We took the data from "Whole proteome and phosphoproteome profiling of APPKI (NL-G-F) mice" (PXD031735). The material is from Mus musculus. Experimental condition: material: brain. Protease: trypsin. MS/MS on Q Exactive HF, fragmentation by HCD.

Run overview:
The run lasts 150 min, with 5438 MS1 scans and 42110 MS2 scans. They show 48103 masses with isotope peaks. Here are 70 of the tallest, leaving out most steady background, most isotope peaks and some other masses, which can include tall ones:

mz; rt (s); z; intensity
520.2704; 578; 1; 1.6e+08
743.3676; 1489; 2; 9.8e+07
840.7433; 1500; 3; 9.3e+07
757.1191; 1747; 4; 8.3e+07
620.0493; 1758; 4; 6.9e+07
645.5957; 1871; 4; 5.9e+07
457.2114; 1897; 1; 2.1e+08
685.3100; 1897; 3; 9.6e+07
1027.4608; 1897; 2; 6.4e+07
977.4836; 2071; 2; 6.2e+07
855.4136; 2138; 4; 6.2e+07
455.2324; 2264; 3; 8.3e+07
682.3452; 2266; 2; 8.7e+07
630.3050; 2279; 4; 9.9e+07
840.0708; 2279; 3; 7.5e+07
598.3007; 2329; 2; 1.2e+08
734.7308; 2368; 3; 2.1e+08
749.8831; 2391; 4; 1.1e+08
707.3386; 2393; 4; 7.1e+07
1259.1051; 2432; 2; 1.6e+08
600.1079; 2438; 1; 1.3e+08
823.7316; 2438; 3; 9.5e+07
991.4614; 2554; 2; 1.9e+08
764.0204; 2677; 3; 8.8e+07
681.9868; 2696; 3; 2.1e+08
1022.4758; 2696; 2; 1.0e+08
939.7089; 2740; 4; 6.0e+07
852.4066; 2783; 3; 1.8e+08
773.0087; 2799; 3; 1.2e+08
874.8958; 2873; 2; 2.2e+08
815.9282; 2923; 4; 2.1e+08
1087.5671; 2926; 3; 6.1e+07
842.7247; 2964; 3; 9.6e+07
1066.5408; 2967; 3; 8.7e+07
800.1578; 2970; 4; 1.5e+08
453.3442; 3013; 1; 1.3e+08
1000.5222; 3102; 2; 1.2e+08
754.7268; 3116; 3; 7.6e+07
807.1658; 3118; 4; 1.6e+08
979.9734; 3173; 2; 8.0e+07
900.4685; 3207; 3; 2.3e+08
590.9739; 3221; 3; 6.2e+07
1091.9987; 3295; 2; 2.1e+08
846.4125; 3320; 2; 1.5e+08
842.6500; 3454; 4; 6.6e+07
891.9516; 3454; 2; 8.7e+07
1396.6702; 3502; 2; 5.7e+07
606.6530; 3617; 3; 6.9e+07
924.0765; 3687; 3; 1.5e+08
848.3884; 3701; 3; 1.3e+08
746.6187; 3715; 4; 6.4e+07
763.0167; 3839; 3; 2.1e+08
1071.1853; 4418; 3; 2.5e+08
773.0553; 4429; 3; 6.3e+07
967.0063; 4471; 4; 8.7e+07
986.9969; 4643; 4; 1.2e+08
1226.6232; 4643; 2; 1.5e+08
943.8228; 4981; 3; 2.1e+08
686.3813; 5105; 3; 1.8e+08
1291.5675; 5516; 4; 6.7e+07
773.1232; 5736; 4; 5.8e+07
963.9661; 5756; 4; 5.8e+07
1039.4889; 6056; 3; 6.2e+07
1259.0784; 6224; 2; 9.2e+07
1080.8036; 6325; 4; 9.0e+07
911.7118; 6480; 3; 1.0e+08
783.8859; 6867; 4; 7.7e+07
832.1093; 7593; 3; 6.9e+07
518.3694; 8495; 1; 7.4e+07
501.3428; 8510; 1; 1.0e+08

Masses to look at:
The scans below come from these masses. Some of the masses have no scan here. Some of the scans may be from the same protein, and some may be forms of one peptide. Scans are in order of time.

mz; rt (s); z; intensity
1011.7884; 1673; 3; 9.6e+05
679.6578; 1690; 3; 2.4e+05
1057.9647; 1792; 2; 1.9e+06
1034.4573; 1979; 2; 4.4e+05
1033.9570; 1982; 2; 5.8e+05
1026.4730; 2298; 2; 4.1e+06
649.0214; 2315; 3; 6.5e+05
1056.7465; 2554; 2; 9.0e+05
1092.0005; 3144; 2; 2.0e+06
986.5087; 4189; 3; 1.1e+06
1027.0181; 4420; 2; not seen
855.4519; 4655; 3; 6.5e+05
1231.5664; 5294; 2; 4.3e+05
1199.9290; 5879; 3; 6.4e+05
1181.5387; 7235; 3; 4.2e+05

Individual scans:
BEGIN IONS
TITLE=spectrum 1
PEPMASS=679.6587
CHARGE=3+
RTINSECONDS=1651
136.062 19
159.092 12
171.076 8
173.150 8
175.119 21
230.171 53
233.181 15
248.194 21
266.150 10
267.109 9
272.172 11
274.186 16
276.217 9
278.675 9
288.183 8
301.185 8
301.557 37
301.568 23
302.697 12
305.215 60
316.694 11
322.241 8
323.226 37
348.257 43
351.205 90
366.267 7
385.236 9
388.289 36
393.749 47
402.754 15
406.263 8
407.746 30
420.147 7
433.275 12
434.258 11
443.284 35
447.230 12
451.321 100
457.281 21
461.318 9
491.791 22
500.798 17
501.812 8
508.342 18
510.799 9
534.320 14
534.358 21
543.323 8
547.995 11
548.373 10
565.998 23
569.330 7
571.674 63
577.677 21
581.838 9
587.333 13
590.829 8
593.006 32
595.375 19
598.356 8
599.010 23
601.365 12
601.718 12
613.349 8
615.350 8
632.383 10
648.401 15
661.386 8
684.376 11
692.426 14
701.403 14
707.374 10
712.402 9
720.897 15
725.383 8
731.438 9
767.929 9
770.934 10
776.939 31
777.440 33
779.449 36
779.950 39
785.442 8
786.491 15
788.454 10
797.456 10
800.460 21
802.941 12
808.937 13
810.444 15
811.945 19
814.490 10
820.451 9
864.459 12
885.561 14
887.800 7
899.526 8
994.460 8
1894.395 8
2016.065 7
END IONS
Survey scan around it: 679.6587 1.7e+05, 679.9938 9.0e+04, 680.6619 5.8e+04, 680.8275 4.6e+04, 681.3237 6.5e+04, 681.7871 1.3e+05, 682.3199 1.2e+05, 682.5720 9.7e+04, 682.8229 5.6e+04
Match: no confident match

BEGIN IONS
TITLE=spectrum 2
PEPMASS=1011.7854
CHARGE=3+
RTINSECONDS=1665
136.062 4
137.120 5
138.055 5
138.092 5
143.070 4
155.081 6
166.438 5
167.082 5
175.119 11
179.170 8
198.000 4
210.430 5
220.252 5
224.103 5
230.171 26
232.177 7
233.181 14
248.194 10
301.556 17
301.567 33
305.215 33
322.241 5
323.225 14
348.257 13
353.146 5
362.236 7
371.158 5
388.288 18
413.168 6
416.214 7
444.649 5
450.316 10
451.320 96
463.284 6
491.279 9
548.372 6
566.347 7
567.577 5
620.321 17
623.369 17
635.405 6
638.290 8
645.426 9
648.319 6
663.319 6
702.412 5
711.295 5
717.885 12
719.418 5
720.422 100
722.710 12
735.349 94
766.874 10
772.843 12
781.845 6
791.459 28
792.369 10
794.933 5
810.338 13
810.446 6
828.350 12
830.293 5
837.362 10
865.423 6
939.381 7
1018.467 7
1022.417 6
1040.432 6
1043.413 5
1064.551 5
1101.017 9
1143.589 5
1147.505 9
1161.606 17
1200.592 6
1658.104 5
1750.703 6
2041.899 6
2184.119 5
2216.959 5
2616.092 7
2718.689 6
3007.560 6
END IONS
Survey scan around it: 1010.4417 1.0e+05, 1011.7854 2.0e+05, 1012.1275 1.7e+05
Match: [TMTpro]-GEEDGPEERS[Phospho]GDETPGSEAPGDK[TMTpro] 80%; or [TMTpro]-GEEDGPEERSGDET[Phospho]PGSEAPGDK[TMTpro] 15%
The doubt is over which residue is modified.
Assigned peaks, assuming the first: 155.081: int. GP | 305.215: whole tag | 362.236: b1 | 371.158: int. PGSE | 413.168: int. GPEE | 451.320: y1 | 463.284: a2 | 491.279: b2 | 566.347: y2 | 620.321: b3 | 623.369: y3 | 702.412: y4-H2O | 720.422: y4 | 735.349: b4 | 772.843: b12-H3PO4++ | 791.459: y5 | 792.369: b5 | 837.362: b13-H3PO4++ | 1018.467: b7 | 1064.551: y8 | 1101.017: y19-H3PO4++ | 1143.589: y9-H2O | 1147.505: b8 | 1161.606: y9

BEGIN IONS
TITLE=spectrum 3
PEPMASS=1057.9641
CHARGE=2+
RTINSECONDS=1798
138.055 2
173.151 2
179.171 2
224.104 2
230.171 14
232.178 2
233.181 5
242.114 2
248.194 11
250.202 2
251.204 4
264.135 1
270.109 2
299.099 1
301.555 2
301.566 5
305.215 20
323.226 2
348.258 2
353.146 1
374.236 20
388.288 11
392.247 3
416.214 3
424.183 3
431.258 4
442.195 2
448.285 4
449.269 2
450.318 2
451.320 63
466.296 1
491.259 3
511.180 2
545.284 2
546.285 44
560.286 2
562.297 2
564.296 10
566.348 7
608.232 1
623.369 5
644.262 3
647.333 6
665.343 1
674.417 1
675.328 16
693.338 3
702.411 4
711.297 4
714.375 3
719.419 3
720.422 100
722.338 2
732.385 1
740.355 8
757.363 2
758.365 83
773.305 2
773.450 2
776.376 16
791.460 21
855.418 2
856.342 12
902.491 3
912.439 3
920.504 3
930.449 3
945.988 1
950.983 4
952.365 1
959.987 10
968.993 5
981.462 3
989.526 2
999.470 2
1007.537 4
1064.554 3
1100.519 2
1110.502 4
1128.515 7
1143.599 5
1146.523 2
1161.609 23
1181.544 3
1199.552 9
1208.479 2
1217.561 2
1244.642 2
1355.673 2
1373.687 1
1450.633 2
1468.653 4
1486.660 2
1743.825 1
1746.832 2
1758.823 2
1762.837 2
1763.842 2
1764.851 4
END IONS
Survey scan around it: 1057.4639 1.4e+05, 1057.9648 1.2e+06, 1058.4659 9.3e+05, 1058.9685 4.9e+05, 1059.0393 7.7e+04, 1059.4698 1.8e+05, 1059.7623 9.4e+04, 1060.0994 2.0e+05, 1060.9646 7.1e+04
Match: [TMTpro]-S[Phospho]GDET[Phospho]PGSEAPGDK[TMTpro] 95%
Assigned peaks: 224.104: int. PGS-H2O | 242.114: int. PGS | 270.109: int. PGD | 305.215: whole tag | 431.258: b2-H3PO4 | 442.195: int. PGSEA | 451.320: y1 | 546.285: b3-H3PO4 | 566.348: y2 | 623.369: y3 | 644.262: b3 | 675.328: b4-H3PO4 | 702.411: y4-H2O | 720.422: y4 | 773.305: b4 | 773.450: y5-H2O | 791.460: y5 | 856.342: b5-H3PO4 | 902.491: y6-H2O | 920.504: y6 | 989.526: y7-H2O | 1007.537: y7 | 1064.554: y8 | 1143.599: y9-H2O | 1161.609: y9 | 1244.642: y10-H3PO4 | 1373.687: y11-H3PO4

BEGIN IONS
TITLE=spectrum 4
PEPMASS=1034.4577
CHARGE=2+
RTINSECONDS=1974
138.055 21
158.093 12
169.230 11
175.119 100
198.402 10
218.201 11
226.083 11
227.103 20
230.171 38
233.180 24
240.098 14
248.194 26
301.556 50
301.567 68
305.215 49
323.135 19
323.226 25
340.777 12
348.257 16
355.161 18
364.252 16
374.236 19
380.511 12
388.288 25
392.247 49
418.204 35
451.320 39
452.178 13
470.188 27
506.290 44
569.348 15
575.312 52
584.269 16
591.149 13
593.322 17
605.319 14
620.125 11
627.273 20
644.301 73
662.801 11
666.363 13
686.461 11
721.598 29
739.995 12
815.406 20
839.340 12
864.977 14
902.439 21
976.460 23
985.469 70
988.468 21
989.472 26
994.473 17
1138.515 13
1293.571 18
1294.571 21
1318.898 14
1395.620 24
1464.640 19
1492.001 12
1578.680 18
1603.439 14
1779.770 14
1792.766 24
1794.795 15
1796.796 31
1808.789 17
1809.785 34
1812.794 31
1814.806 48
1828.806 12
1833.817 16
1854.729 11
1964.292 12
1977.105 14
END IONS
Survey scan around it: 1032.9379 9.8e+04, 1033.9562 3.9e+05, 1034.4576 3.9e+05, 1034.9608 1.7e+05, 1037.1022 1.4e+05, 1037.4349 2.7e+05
Match: [TMTpro]-SNST[Phospho]SSMSSGLPEQDR with an M+1 precursor 85%; or [TMTpro]-SNS[Phospho]TSSMSSGLPEQDR with an M+1 precursor 5%
The doubt is over which residue is modified.
Assigned peaks, assuming the first: 158.093: y1-NH3 | 175.119: y1 | 305.215: whole tag | 355.161: int. PEQ | 364.252: a1 | 392.247: b1 | 418.204: y3 | 470.188: int. PEQD | 506.290: b2 | 575.312: b3-H2O | 593.322: b3 | 627.273: y5-NH3 | 644.301: y5 | 988.468: y9 | 989.472: y9 iso1 | 1293.571: y12 | 1294.571: y12 iso1

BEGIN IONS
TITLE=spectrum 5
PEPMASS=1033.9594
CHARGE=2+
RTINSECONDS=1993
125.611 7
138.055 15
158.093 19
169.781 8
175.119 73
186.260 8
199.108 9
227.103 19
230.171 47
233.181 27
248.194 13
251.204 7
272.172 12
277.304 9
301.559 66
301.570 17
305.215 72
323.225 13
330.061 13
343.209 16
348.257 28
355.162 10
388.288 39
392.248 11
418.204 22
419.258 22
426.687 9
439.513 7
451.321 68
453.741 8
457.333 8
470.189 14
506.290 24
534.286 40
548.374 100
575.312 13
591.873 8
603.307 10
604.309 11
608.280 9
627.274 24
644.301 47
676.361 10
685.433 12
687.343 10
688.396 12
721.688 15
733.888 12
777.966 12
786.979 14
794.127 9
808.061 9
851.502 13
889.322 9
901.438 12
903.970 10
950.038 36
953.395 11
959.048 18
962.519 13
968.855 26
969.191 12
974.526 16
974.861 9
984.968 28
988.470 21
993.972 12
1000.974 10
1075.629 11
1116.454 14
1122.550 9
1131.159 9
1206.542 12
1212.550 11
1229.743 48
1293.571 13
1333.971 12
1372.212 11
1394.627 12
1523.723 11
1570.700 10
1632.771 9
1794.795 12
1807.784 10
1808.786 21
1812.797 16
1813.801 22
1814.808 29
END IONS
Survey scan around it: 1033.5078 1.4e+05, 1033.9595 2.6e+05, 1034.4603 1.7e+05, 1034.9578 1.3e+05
Match: [TMTpro]-SNS[Phospho]TSSMSSGLPEQDR 95%
Assigned peaks: 158.093: y1-NH3 | 175.119: y1 | 305.215: whole tag | 355.162: int. PEQ | 392.248: b1 | 418.204: y3 | 470.189: int. PEQD | 506.290: b2 | 575.312: b3-H3PO4 | 627.274: y5-NH3 | 644.301: y5 | 676.361: b4-H3PO4 | 901.438: y8 | 984.968: parent-H3PO4++ | 988.470: y9 | 1206.542: y11 | 1212.550: b10-H3PO4 | 1293.571: y12 | 1394.627: y13

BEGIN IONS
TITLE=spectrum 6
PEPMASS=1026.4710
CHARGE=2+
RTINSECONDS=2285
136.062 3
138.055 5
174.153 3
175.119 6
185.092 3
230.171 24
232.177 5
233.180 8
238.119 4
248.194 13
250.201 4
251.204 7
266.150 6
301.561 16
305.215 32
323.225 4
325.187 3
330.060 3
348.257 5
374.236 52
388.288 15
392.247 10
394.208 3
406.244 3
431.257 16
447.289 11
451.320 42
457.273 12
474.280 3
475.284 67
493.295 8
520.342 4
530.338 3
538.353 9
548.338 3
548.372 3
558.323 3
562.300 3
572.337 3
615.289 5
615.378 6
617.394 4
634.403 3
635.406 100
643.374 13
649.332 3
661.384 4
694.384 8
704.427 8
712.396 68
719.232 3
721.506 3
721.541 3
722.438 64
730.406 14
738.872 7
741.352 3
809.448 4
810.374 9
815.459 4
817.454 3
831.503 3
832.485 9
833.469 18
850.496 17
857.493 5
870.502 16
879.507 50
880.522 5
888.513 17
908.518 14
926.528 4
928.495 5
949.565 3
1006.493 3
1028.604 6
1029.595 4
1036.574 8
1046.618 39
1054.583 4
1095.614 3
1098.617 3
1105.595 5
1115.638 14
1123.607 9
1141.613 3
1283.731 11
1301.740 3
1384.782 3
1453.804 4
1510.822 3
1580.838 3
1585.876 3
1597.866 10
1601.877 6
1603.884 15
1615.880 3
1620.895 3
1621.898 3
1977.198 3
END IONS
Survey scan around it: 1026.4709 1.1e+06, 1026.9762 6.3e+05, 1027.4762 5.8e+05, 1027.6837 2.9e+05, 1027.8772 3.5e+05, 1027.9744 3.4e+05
Match: no reliable match

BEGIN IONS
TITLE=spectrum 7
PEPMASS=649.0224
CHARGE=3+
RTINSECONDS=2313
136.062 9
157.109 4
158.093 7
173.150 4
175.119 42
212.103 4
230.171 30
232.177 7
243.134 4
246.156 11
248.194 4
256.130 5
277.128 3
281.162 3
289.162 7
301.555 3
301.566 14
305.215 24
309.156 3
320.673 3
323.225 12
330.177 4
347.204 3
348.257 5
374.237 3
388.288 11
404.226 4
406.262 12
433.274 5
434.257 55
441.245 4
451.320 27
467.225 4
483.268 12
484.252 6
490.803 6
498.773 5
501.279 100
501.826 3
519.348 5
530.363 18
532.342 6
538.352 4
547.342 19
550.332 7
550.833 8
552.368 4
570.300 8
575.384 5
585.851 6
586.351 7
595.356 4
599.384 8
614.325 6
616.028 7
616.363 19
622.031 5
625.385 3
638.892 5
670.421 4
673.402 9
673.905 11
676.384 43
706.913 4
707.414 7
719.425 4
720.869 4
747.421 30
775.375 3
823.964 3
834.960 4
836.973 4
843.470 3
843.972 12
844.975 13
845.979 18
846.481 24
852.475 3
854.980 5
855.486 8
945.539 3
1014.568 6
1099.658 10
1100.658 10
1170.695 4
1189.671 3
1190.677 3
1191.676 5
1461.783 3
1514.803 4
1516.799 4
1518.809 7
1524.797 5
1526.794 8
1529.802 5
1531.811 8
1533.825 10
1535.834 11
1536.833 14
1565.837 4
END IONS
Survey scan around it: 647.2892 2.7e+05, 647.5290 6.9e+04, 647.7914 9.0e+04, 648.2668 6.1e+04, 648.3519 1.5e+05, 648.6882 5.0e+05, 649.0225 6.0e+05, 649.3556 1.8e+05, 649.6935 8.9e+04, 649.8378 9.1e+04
Match: [TMTpro]-EIEAPK[TMTpro]S[Phospho]PGTAR with an M+1 precursor 99%
Assigned peaks: 157.109: y1-H2O | 158.093: y1-NH3 | 175.119: y1 | 243.134: int. IE | 246.156: y2 | 256.130: int. PGT | 305.215: whole tag | 330.177: y3-NH3 | 347.204: y3 | 404.226: y4 | 406.262: a1 | 434.257: b1 | 483.268: y5-H2O | 484.252: y5-NH3 | 501.279: y5 | 519.348: a2 | 530.363: int. PK[TMTpro] | 547.342: b2 | 550.332: y8-H3PO4++ | 550.833: y8-H3PO4++ iso1 | 570.300: y6-H3PO4 | 585.851: y9-H3PO4++ | 586.351: y9-H3PO4++ iso1 | 616.028: parent-H3PO4+++ | 616.363: parent-H3PO4+++ iso1 | 638.892: b6++ | 673.402: b7-H3PO4++ | 673.905: b7-H3PO4++ iso1 | 676.384: b3 | 706.913: y11-H3PO4++ | 707.414: y11-H3PO4++ iso1 | 719.425: a4 | 747.421: b4 | 1099.658: y8-H3PO4 | 1100.658: y8-H3PO4 iso1 | 1170.695: y9-H3PO4

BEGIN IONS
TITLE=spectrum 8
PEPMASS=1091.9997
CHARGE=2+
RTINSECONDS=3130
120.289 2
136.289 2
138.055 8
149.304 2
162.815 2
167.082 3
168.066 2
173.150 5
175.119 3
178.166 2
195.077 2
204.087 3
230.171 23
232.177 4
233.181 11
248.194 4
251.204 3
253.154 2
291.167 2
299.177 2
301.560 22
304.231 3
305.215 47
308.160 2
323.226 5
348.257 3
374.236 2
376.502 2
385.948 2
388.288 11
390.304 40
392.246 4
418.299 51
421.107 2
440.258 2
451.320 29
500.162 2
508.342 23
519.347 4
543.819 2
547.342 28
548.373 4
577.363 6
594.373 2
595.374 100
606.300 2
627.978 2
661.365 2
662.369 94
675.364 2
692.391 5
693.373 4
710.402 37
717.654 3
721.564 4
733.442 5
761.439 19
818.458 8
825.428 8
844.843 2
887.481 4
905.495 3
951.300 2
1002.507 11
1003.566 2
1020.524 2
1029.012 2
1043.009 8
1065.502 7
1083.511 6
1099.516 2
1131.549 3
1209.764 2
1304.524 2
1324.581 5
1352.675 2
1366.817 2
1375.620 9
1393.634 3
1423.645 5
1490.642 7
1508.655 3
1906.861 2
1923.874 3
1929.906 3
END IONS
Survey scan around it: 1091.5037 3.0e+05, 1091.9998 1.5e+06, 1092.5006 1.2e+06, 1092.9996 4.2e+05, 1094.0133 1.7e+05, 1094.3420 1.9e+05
Match: [TMTpro]-IEDVGS[Phospho]DEEDDSGK[TMTpro] 99%
Assigned peaks: 305.215: whole tag | 390.304: a1 | 418.299: b1 | 451.320: y1 | 508.342: y2 | 519.347: a2 | 547.342: b2 | 577.363: y3-H2O | 595.374: y3 | 662.369: b3 | 692.391: y4-H2O | 693.373: y4-NH3 | 710.402: y4 | 733.442: a4 | 761.439: b4 | 818.458: b5 | 825.428: y5 | 887.481: b6-H3PO4 | 1002.507: b7-H3PO4 | 1043.009: parent-H3PO4++ | 1065.502: y7-H2O | 1083.511: y7 | 1131.549: b8-H3PO4 | 1324.581: y10-H3PO4 | 1375.620: b10-H3PO4 | 1423.645: y11-H3PO4 | 1490.642: b11-H3PO4

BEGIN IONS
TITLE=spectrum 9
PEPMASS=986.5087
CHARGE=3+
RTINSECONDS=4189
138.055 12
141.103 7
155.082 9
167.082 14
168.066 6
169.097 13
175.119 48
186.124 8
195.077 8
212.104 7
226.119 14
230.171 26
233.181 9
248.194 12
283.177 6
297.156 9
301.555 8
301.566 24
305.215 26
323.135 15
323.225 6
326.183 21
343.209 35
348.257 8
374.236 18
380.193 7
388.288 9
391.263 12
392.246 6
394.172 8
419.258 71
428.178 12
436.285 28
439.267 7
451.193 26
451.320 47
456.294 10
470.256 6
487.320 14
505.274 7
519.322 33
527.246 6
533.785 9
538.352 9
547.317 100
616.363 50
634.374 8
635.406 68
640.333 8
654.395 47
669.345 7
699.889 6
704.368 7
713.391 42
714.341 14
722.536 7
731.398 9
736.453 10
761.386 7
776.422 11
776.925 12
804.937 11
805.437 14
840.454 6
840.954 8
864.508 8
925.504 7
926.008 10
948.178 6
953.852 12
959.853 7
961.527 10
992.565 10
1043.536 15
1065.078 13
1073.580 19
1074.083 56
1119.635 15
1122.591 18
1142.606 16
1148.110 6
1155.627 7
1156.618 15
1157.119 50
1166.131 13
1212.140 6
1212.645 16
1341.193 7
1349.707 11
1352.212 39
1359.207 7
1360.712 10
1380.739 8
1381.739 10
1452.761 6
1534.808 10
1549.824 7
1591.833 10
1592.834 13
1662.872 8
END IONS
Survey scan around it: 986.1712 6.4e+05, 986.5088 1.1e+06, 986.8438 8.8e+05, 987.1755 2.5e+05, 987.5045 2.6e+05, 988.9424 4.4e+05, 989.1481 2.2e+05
Match: [TMTpro]-NQPS[Phospho]PQAGLAGPGPAGYGAARPTIPAR with an M+1 precursor 90%
Assigned peaks: 175.119: y1 | 212.104: int. GPG | 226.119: int. AGP | 297.156: int. PQA | 305.215: whole tag | 326.183: y3-NH3 | 343.209: y3 | 380.193: int. PGPAG | 391.263: a1 | 419.258: b1 | 439.267: y4-NH3 | 456.294: y4 | 519.322: a2 | 547.317: b2 | 654.395: y6 | 713.391: b4-H3PO4 | 776.422: y16++ | 776.925: y16++ iso1 | 804.937: y17++ | 805.437: y17++ iso1 | 840.454: y18++ | 840.954: y18++ iso1 | 864.508: y8-NH3 | 925.504: y20++ | 926.008: y20++ iso1 | 992.565: y10-NH3 | 1073.580: y23++ | 1074.083: y23++ iso1 | 1155.627: y11-NH3 | 1156.618: y25-H3PO4++ | 1157.119: y25-H3PO4++ iso1 | 1212.645: y12-NH3 | 1380.739: y14-NH3 | 1381.739: y14-NH3 iso1 | 1534.808: y16-NH3 | 1591.833: y17-NH3 | 1592.834: y17-NH3 iso1 | 1662.872: y18-NH3

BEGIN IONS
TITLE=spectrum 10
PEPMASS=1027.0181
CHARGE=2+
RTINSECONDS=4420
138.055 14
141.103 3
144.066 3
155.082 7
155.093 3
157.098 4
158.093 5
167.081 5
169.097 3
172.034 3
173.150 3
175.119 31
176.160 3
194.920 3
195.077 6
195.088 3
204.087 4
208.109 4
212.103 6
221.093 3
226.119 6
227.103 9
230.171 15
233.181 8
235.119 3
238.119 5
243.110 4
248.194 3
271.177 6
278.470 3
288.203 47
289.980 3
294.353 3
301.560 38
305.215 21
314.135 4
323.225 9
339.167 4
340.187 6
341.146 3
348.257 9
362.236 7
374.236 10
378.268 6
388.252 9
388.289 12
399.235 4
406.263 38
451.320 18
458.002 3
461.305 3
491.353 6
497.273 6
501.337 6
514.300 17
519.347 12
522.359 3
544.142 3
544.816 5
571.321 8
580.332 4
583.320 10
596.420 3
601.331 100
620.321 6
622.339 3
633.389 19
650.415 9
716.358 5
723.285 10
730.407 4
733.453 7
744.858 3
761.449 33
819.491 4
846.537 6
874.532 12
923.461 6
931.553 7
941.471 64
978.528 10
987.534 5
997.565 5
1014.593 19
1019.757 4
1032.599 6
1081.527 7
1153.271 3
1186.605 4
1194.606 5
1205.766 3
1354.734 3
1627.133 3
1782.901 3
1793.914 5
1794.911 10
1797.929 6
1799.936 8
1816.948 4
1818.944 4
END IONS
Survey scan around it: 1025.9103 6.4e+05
Match: [TMTpro]-TLNQLGT[Phospho]PQDSPELR 99%
Assigned peaks: 158.093: y1-NH3 | 175.119: y1 | 226.119: int. PQ | 227.103: int. PE | 243.110: int. NQ | 271.177: y2-NH3 | 288.203: y2 | 305.215: whole tag | 314.135: int. SPE | 340.187: int. PEL | 341.146: int. PQD | 378.268: a1 | 399.235: y3-H2O | 406.263: b1 | 491.353: a2 | 497.273: y4-NH3 | 501.337: b2-H2O | 514.300: y4 | 519.347: b2 | 583.320: y5-H2O | 601.331: y5 | 633.389: b3 | 716.358: y6 | 733.453: a4 | 761.449: b4 | 846.537: a5 | 874.532: b5 | 923.461: y8-H2O | 931.553: b6 | 941.471: y8 | 1014.593: b7-H3PO4 | 1081.527: y10-H3PO4 | 1194.606: y11-H3PO4 | 1354.734: b10-H3PO4

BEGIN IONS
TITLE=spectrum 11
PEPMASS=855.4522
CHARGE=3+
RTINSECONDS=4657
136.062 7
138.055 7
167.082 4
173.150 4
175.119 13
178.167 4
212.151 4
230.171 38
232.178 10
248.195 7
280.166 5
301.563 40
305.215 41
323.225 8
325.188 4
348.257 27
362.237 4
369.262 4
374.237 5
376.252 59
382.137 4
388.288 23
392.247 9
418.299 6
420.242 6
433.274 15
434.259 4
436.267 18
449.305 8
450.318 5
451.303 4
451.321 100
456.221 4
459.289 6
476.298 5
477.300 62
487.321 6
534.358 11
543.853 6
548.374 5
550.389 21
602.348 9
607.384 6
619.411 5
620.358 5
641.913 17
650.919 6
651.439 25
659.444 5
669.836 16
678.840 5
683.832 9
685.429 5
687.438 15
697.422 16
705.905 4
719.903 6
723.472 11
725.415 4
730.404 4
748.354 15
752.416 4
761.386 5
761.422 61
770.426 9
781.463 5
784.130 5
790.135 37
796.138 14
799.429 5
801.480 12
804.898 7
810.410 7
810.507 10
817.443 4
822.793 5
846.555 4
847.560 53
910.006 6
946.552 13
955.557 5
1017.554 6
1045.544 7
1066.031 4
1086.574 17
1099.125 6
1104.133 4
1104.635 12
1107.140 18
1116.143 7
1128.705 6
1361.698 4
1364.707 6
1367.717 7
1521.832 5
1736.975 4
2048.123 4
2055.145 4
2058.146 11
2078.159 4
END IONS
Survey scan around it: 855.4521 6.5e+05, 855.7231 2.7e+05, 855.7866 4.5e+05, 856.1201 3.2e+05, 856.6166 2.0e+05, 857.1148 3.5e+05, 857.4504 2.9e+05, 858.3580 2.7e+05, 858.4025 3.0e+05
Match: [TMTpro]-ATPLNSES[Phospho]PVRT[Phospho]PVTVK[TMTpro] 95%; or [TMTpro]-ATPLNS[Phospho]ESPVRT[Phospho]PVTVK[TMTpro] 5%
The doubt is over which residue is modified.
Assigned peaks, assuming the first: 305.215: whole tag | 325.188: int. PLN | 348.257: a1 | 376.252: b1 | 449.305: a2 | 451.321: y1 | 459.289: b2-H2O | 477.300: b2 | 543.853: y7-H3PO4++ | 550.389: y2 | 641.913: y9-H3PO4++ | 651.439: y3 | 659.444: a4 | 687.438: b4 | 719.903: b11-H3PO4++ | 725.415: y10-H3PO4++ | 801.480: b5 | 810.410: b12-H3PO4++ | 822.793: parent-H3PO4+++ | 847.560: y5 | 1017.554: b7 | 1086.574: b8-H3PO4

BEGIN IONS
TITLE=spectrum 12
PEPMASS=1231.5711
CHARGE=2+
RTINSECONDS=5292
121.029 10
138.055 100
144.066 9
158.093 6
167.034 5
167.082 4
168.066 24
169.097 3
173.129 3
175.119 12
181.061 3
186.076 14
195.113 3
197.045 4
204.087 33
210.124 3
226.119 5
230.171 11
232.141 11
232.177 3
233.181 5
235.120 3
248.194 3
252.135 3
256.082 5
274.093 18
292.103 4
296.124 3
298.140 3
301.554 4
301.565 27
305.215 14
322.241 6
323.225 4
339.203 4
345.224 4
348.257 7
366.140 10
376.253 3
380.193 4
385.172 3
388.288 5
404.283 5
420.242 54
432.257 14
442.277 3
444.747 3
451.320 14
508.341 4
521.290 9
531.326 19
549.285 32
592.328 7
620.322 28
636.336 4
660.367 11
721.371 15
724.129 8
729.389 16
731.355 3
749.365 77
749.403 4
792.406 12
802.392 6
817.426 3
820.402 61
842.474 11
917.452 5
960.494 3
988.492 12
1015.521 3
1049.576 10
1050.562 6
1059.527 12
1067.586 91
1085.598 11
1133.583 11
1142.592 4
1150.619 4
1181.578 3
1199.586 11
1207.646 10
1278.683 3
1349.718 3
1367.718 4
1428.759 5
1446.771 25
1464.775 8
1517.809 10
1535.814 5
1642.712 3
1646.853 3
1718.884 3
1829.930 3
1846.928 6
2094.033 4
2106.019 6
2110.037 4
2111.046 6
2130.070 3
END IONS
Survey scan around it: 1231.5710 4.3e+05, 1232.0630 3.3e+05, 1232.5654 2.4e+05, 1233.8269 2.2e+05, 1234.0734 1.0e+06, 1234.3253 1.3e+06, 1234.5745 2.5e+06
Match: [TMTpro]-DEAEAPAAGT[Phospho]PQLS[Phospho]EVSLGR 90%
Assigned peaks: 158.093: y1-NH3 | 169.097: int. AP | 175.119: y1 | 226.119: int. PQ | 232.141: y2 | 298.140: int. EAP | 305.215: whole tag | 339.203: int. PQL | 345.224: y3 | 420.242: b1 | 432.257: y4 | 521.290: a2 | 531.326: y5 | 549.285: b2 | 592.328: a3 | 620.322: b3 | 660.367: y6 | 721.371: a4 | 729.389: y7-H3PO4 | 731.355: b4-H2O | 749.365: b4 | 792.406: a5 | 802.392: b5-H2O | 820.402: b5 | 842.474: y8-H3PO4 | 917.452: b6 | 960.494: a7 | 988.492: b7 | 1059.527: b8 | 1067.586: y10-H3PO4 | 1199.586: b10-H3PO4 | 1642.712: y15

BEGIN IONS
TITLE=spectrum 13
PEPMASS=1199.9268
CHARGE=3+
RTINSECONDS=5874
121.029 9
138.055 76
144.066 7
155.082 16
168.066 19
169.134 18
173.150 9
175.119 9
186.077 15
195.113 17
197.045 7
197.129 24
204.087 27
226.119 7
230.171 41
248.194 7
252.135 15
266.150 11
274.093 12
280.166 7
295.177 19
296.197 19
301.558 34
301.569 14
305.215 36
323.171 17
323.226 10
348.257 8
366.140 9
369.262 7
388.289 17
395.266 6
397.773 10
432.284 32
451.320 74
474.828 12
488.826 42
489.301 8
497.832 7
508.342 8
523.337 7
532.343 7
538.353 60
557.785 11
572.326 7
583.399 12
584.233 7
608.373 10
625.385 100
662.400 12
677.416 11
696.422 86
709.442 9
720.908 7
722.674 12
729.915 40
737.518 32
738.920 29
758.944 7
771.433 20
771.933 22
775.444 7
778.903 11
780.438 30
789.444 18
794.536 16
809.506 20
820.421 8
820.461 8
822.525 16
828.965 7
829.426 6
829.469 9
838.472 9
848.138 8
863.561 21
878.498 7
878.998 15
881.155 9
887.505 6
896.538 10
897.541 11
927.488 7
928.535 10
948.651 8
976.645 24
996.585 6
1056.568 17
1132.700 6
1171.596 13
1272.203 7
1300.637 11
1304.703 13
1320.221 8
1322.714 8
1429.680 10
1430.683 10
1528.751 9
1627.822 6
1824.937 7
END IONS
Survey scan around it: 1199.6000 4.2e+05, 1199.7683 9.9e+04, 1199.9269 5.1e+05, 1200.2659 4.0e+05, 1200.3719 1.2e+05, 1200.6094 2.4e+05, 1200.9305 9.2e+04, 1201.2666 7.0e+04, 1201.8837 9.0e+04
Match: [TMTpro]-K[TMTpro]GS[Phospho]ISSTQDT[Phospho]PVVVEEDC[Carbamidomethyl]SLASSK[TMTpro] with an M+1 precursor 55%; or [TMTpro]-K[TMTpro]GS[Phospho]ISS[Phospho]TQDTPVVVEEDC[Carbamidomethyl]SLASSK[TMTpro] with an M+1 precursor 15%; or [TMTpro]-K[TMTpro]GS[Phospho]ISST[Phospho]QDTPVVVEEDC[Carbamidomethyl]SLASSK[TMTpro] with an M+1 precursor 15%; or [TMTpro]-K[TMTpro]GS[Phospho]IS[Phospho]STQDTPVVVEEDC[Carbamidomethyl]SLASSK[TMTpro] with an M+1 precursor 10%
The doubt is over which residue is modified.
Assigned peaks, assuming the first: 296.197: int. PVV | 305.215: whole tag | 369.262: b1++ | 395.266: int. PVVV | 397.773: b2++ | 432.284: b3-H3PO4++ | 451.320: y1 | 488.826: b4-H3PO4++ | 532.343: b5-H3PO4++ | 538.353: y2 | 572.326: b5-H2O++ | 625.385: y3 | 696.422: y4 | 737.518: b1 | 794.536: b2 | 809.506: y5 | 863.561: b3-H3PO4 | 896.538: y6 | 897.541: y6 iso1 | 976.645: b4-H3PO4 | 1056.568: y7 | 1171.596: y8 | 1300.637: y9 | 1429.680: y10 | 1430.683: y10 iso1 | 1528.751: y11 | 1627.822: y12

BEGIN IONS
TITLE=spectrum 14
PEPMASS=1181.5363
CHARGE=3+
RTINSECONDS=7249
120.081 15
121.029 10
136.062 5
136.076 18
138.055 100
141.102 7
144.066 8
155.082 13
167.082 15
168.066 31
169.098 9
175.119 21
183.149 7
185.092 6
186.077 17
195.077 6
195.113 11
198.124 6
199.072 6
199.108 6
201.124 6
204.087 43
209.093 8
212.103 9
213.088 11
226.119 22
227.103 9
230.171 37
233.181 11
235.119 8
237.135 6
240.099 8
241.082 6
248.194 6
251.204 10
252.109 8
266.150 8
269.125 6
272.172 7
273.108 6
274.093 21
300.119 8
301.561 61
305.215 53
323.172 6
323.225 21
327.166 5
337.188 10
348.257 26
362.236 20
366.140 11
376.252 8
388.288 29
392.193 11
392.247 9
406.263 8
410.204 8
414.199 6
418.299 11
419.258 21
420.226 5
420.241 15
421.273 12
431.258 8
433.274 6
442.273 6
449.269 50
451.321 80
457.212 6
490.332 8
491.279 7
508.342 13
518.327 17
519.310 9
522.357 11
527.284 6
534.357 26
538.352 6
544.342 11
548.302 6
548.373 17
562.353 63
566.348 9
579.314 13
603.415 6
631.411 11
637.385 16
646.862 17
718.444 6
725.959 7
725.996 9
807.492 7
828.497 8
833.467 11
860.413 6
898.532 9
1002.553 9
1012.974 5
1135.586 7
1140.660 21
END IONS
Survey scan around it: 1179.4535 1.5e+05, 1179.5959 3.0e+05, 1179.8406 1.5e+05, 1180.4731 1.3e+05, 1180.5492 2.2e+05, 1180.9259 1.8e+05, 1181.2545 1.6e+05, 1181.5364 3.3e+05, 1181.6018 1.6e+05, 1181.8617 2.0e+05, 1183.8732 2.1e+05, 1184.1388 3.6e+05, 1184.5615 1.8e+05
Match: [TMTpro]-NVLSDS[Phospho]VES[Phospho]SDDEFFDAREEVAEGK[TMTpro] 45%; or [TMTpro]-NVLSDS[Phospho]VESS[Phospho]DDEFFDAREEVAEGK[TMTpro] 35%; or [TMTpro]-NVLSDSVES[Phospho]S[Phospho]DDEFFDAREEVAEGK[TMTpro] 5%
The doubt is over which residue is modified.
Assigned peaks, assuming the first: 120.081: F immonium | 305.215: whole tag | 419.258: b1 | 451.321: y1 | 490.332: a2 | 508.342: y2 | 518.327: b2 | 603.415: a3 | 631.411: b3 | 637.385: y3 | 646.862: y9++ | 718.444: b4 | 807.492: y5 | 833.467: b5

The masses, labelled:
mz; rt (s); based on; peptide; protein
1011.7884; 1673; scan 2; [TMTpro]-GEEDGPEERS[Phospho]GDETPGSEAPGDK[TMTpro] (site uncertain); Hnrnpul2
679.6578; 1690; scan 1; unknown; -
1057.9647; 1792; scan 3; [TMTpro]-S[Phospho]GDET[Phospho]PGSEAPGDK[TMTpro]; Hnrnpul2
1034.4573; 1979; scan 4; [TMTpro]-SNST[Phospho]SSMSSGLPEQDR with an M+1 precursor (site uncertain); Abl2
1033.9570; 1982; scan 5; [TMTpro]-SNS[Phospho]TSSMSSGLPEQDR; Abl2
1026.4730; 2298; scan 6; unknown; -
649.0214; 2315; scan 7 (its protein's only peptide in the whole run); [TMTpro]-EIEAPK[TMTpro]S[Phospho]PGTAR with an M+1 precursor; Synj1 (rests on one peptide)
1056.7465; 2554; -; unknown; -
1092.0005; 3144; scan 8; [TMTpro]-IEDVGS[Phospho]DEEDDSGK[TMTpro]; Hsp90ab1
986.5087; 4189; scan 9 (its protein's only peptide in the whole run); [TMTpro]-NQPS[Phospho]PQAGLAGPGPAGYGAARPTIPAR with an M+1 precursor; Synj1 (rests on one peptide)
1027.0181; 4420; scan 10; [TMTpro]-TLNQLGT[Phospho]PQDSPELR; Stx7
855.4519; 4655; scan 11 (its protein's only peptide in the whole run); [TMTpro]-ATPLNSES[Phospho]PVRT[Phospho]PVTVK[TMTpro] (site uncertain); C2cd2 (rests on one peptide)
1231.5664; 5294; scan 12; [TMTpro]-DEAEAPAAGT[Phospho]PQLS[Phospho]EVSLGR; Pitpnm3
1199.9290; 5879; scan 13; [TMTpro]-K[TMTpro]GS[Phospho]ISSTQDT[Phospho]PVVVEEDC[Carbamidomethyl]SLASSK[TMTpro] with an M+1 precursor (site uncertain); Pitpnm3
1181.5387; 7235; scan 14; [TMTpro]-NVLSDS[Phospho]VES[Phospho]SDDEFFDAREEVAEGK[TMTpro] (site uncertain); Pitpnm3

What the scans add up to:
- Scans 2 and 3: 2 peptides of Heterogeneous nuclear ribonucleoprotein U-like protein 2 (Hnrnpul2, Q00PI9). These scans cover residues 150-172 of its 745 residues.
- Scans 7 and 9: 2 peptides of Synaptojanin-1 (Synj1, Q8CHC4). These scans cover residues 1154-1165 and 1172-1198 of its 1574 residues.
- Scans 12, 13 and 14: 3 peptides of Membrane-associated phosphatidylinositol transfer protein 3 (Pitpnm3, Q3UHE1). These scans cover residues 22-46, 293-316 and 370-389 of its 974 residues.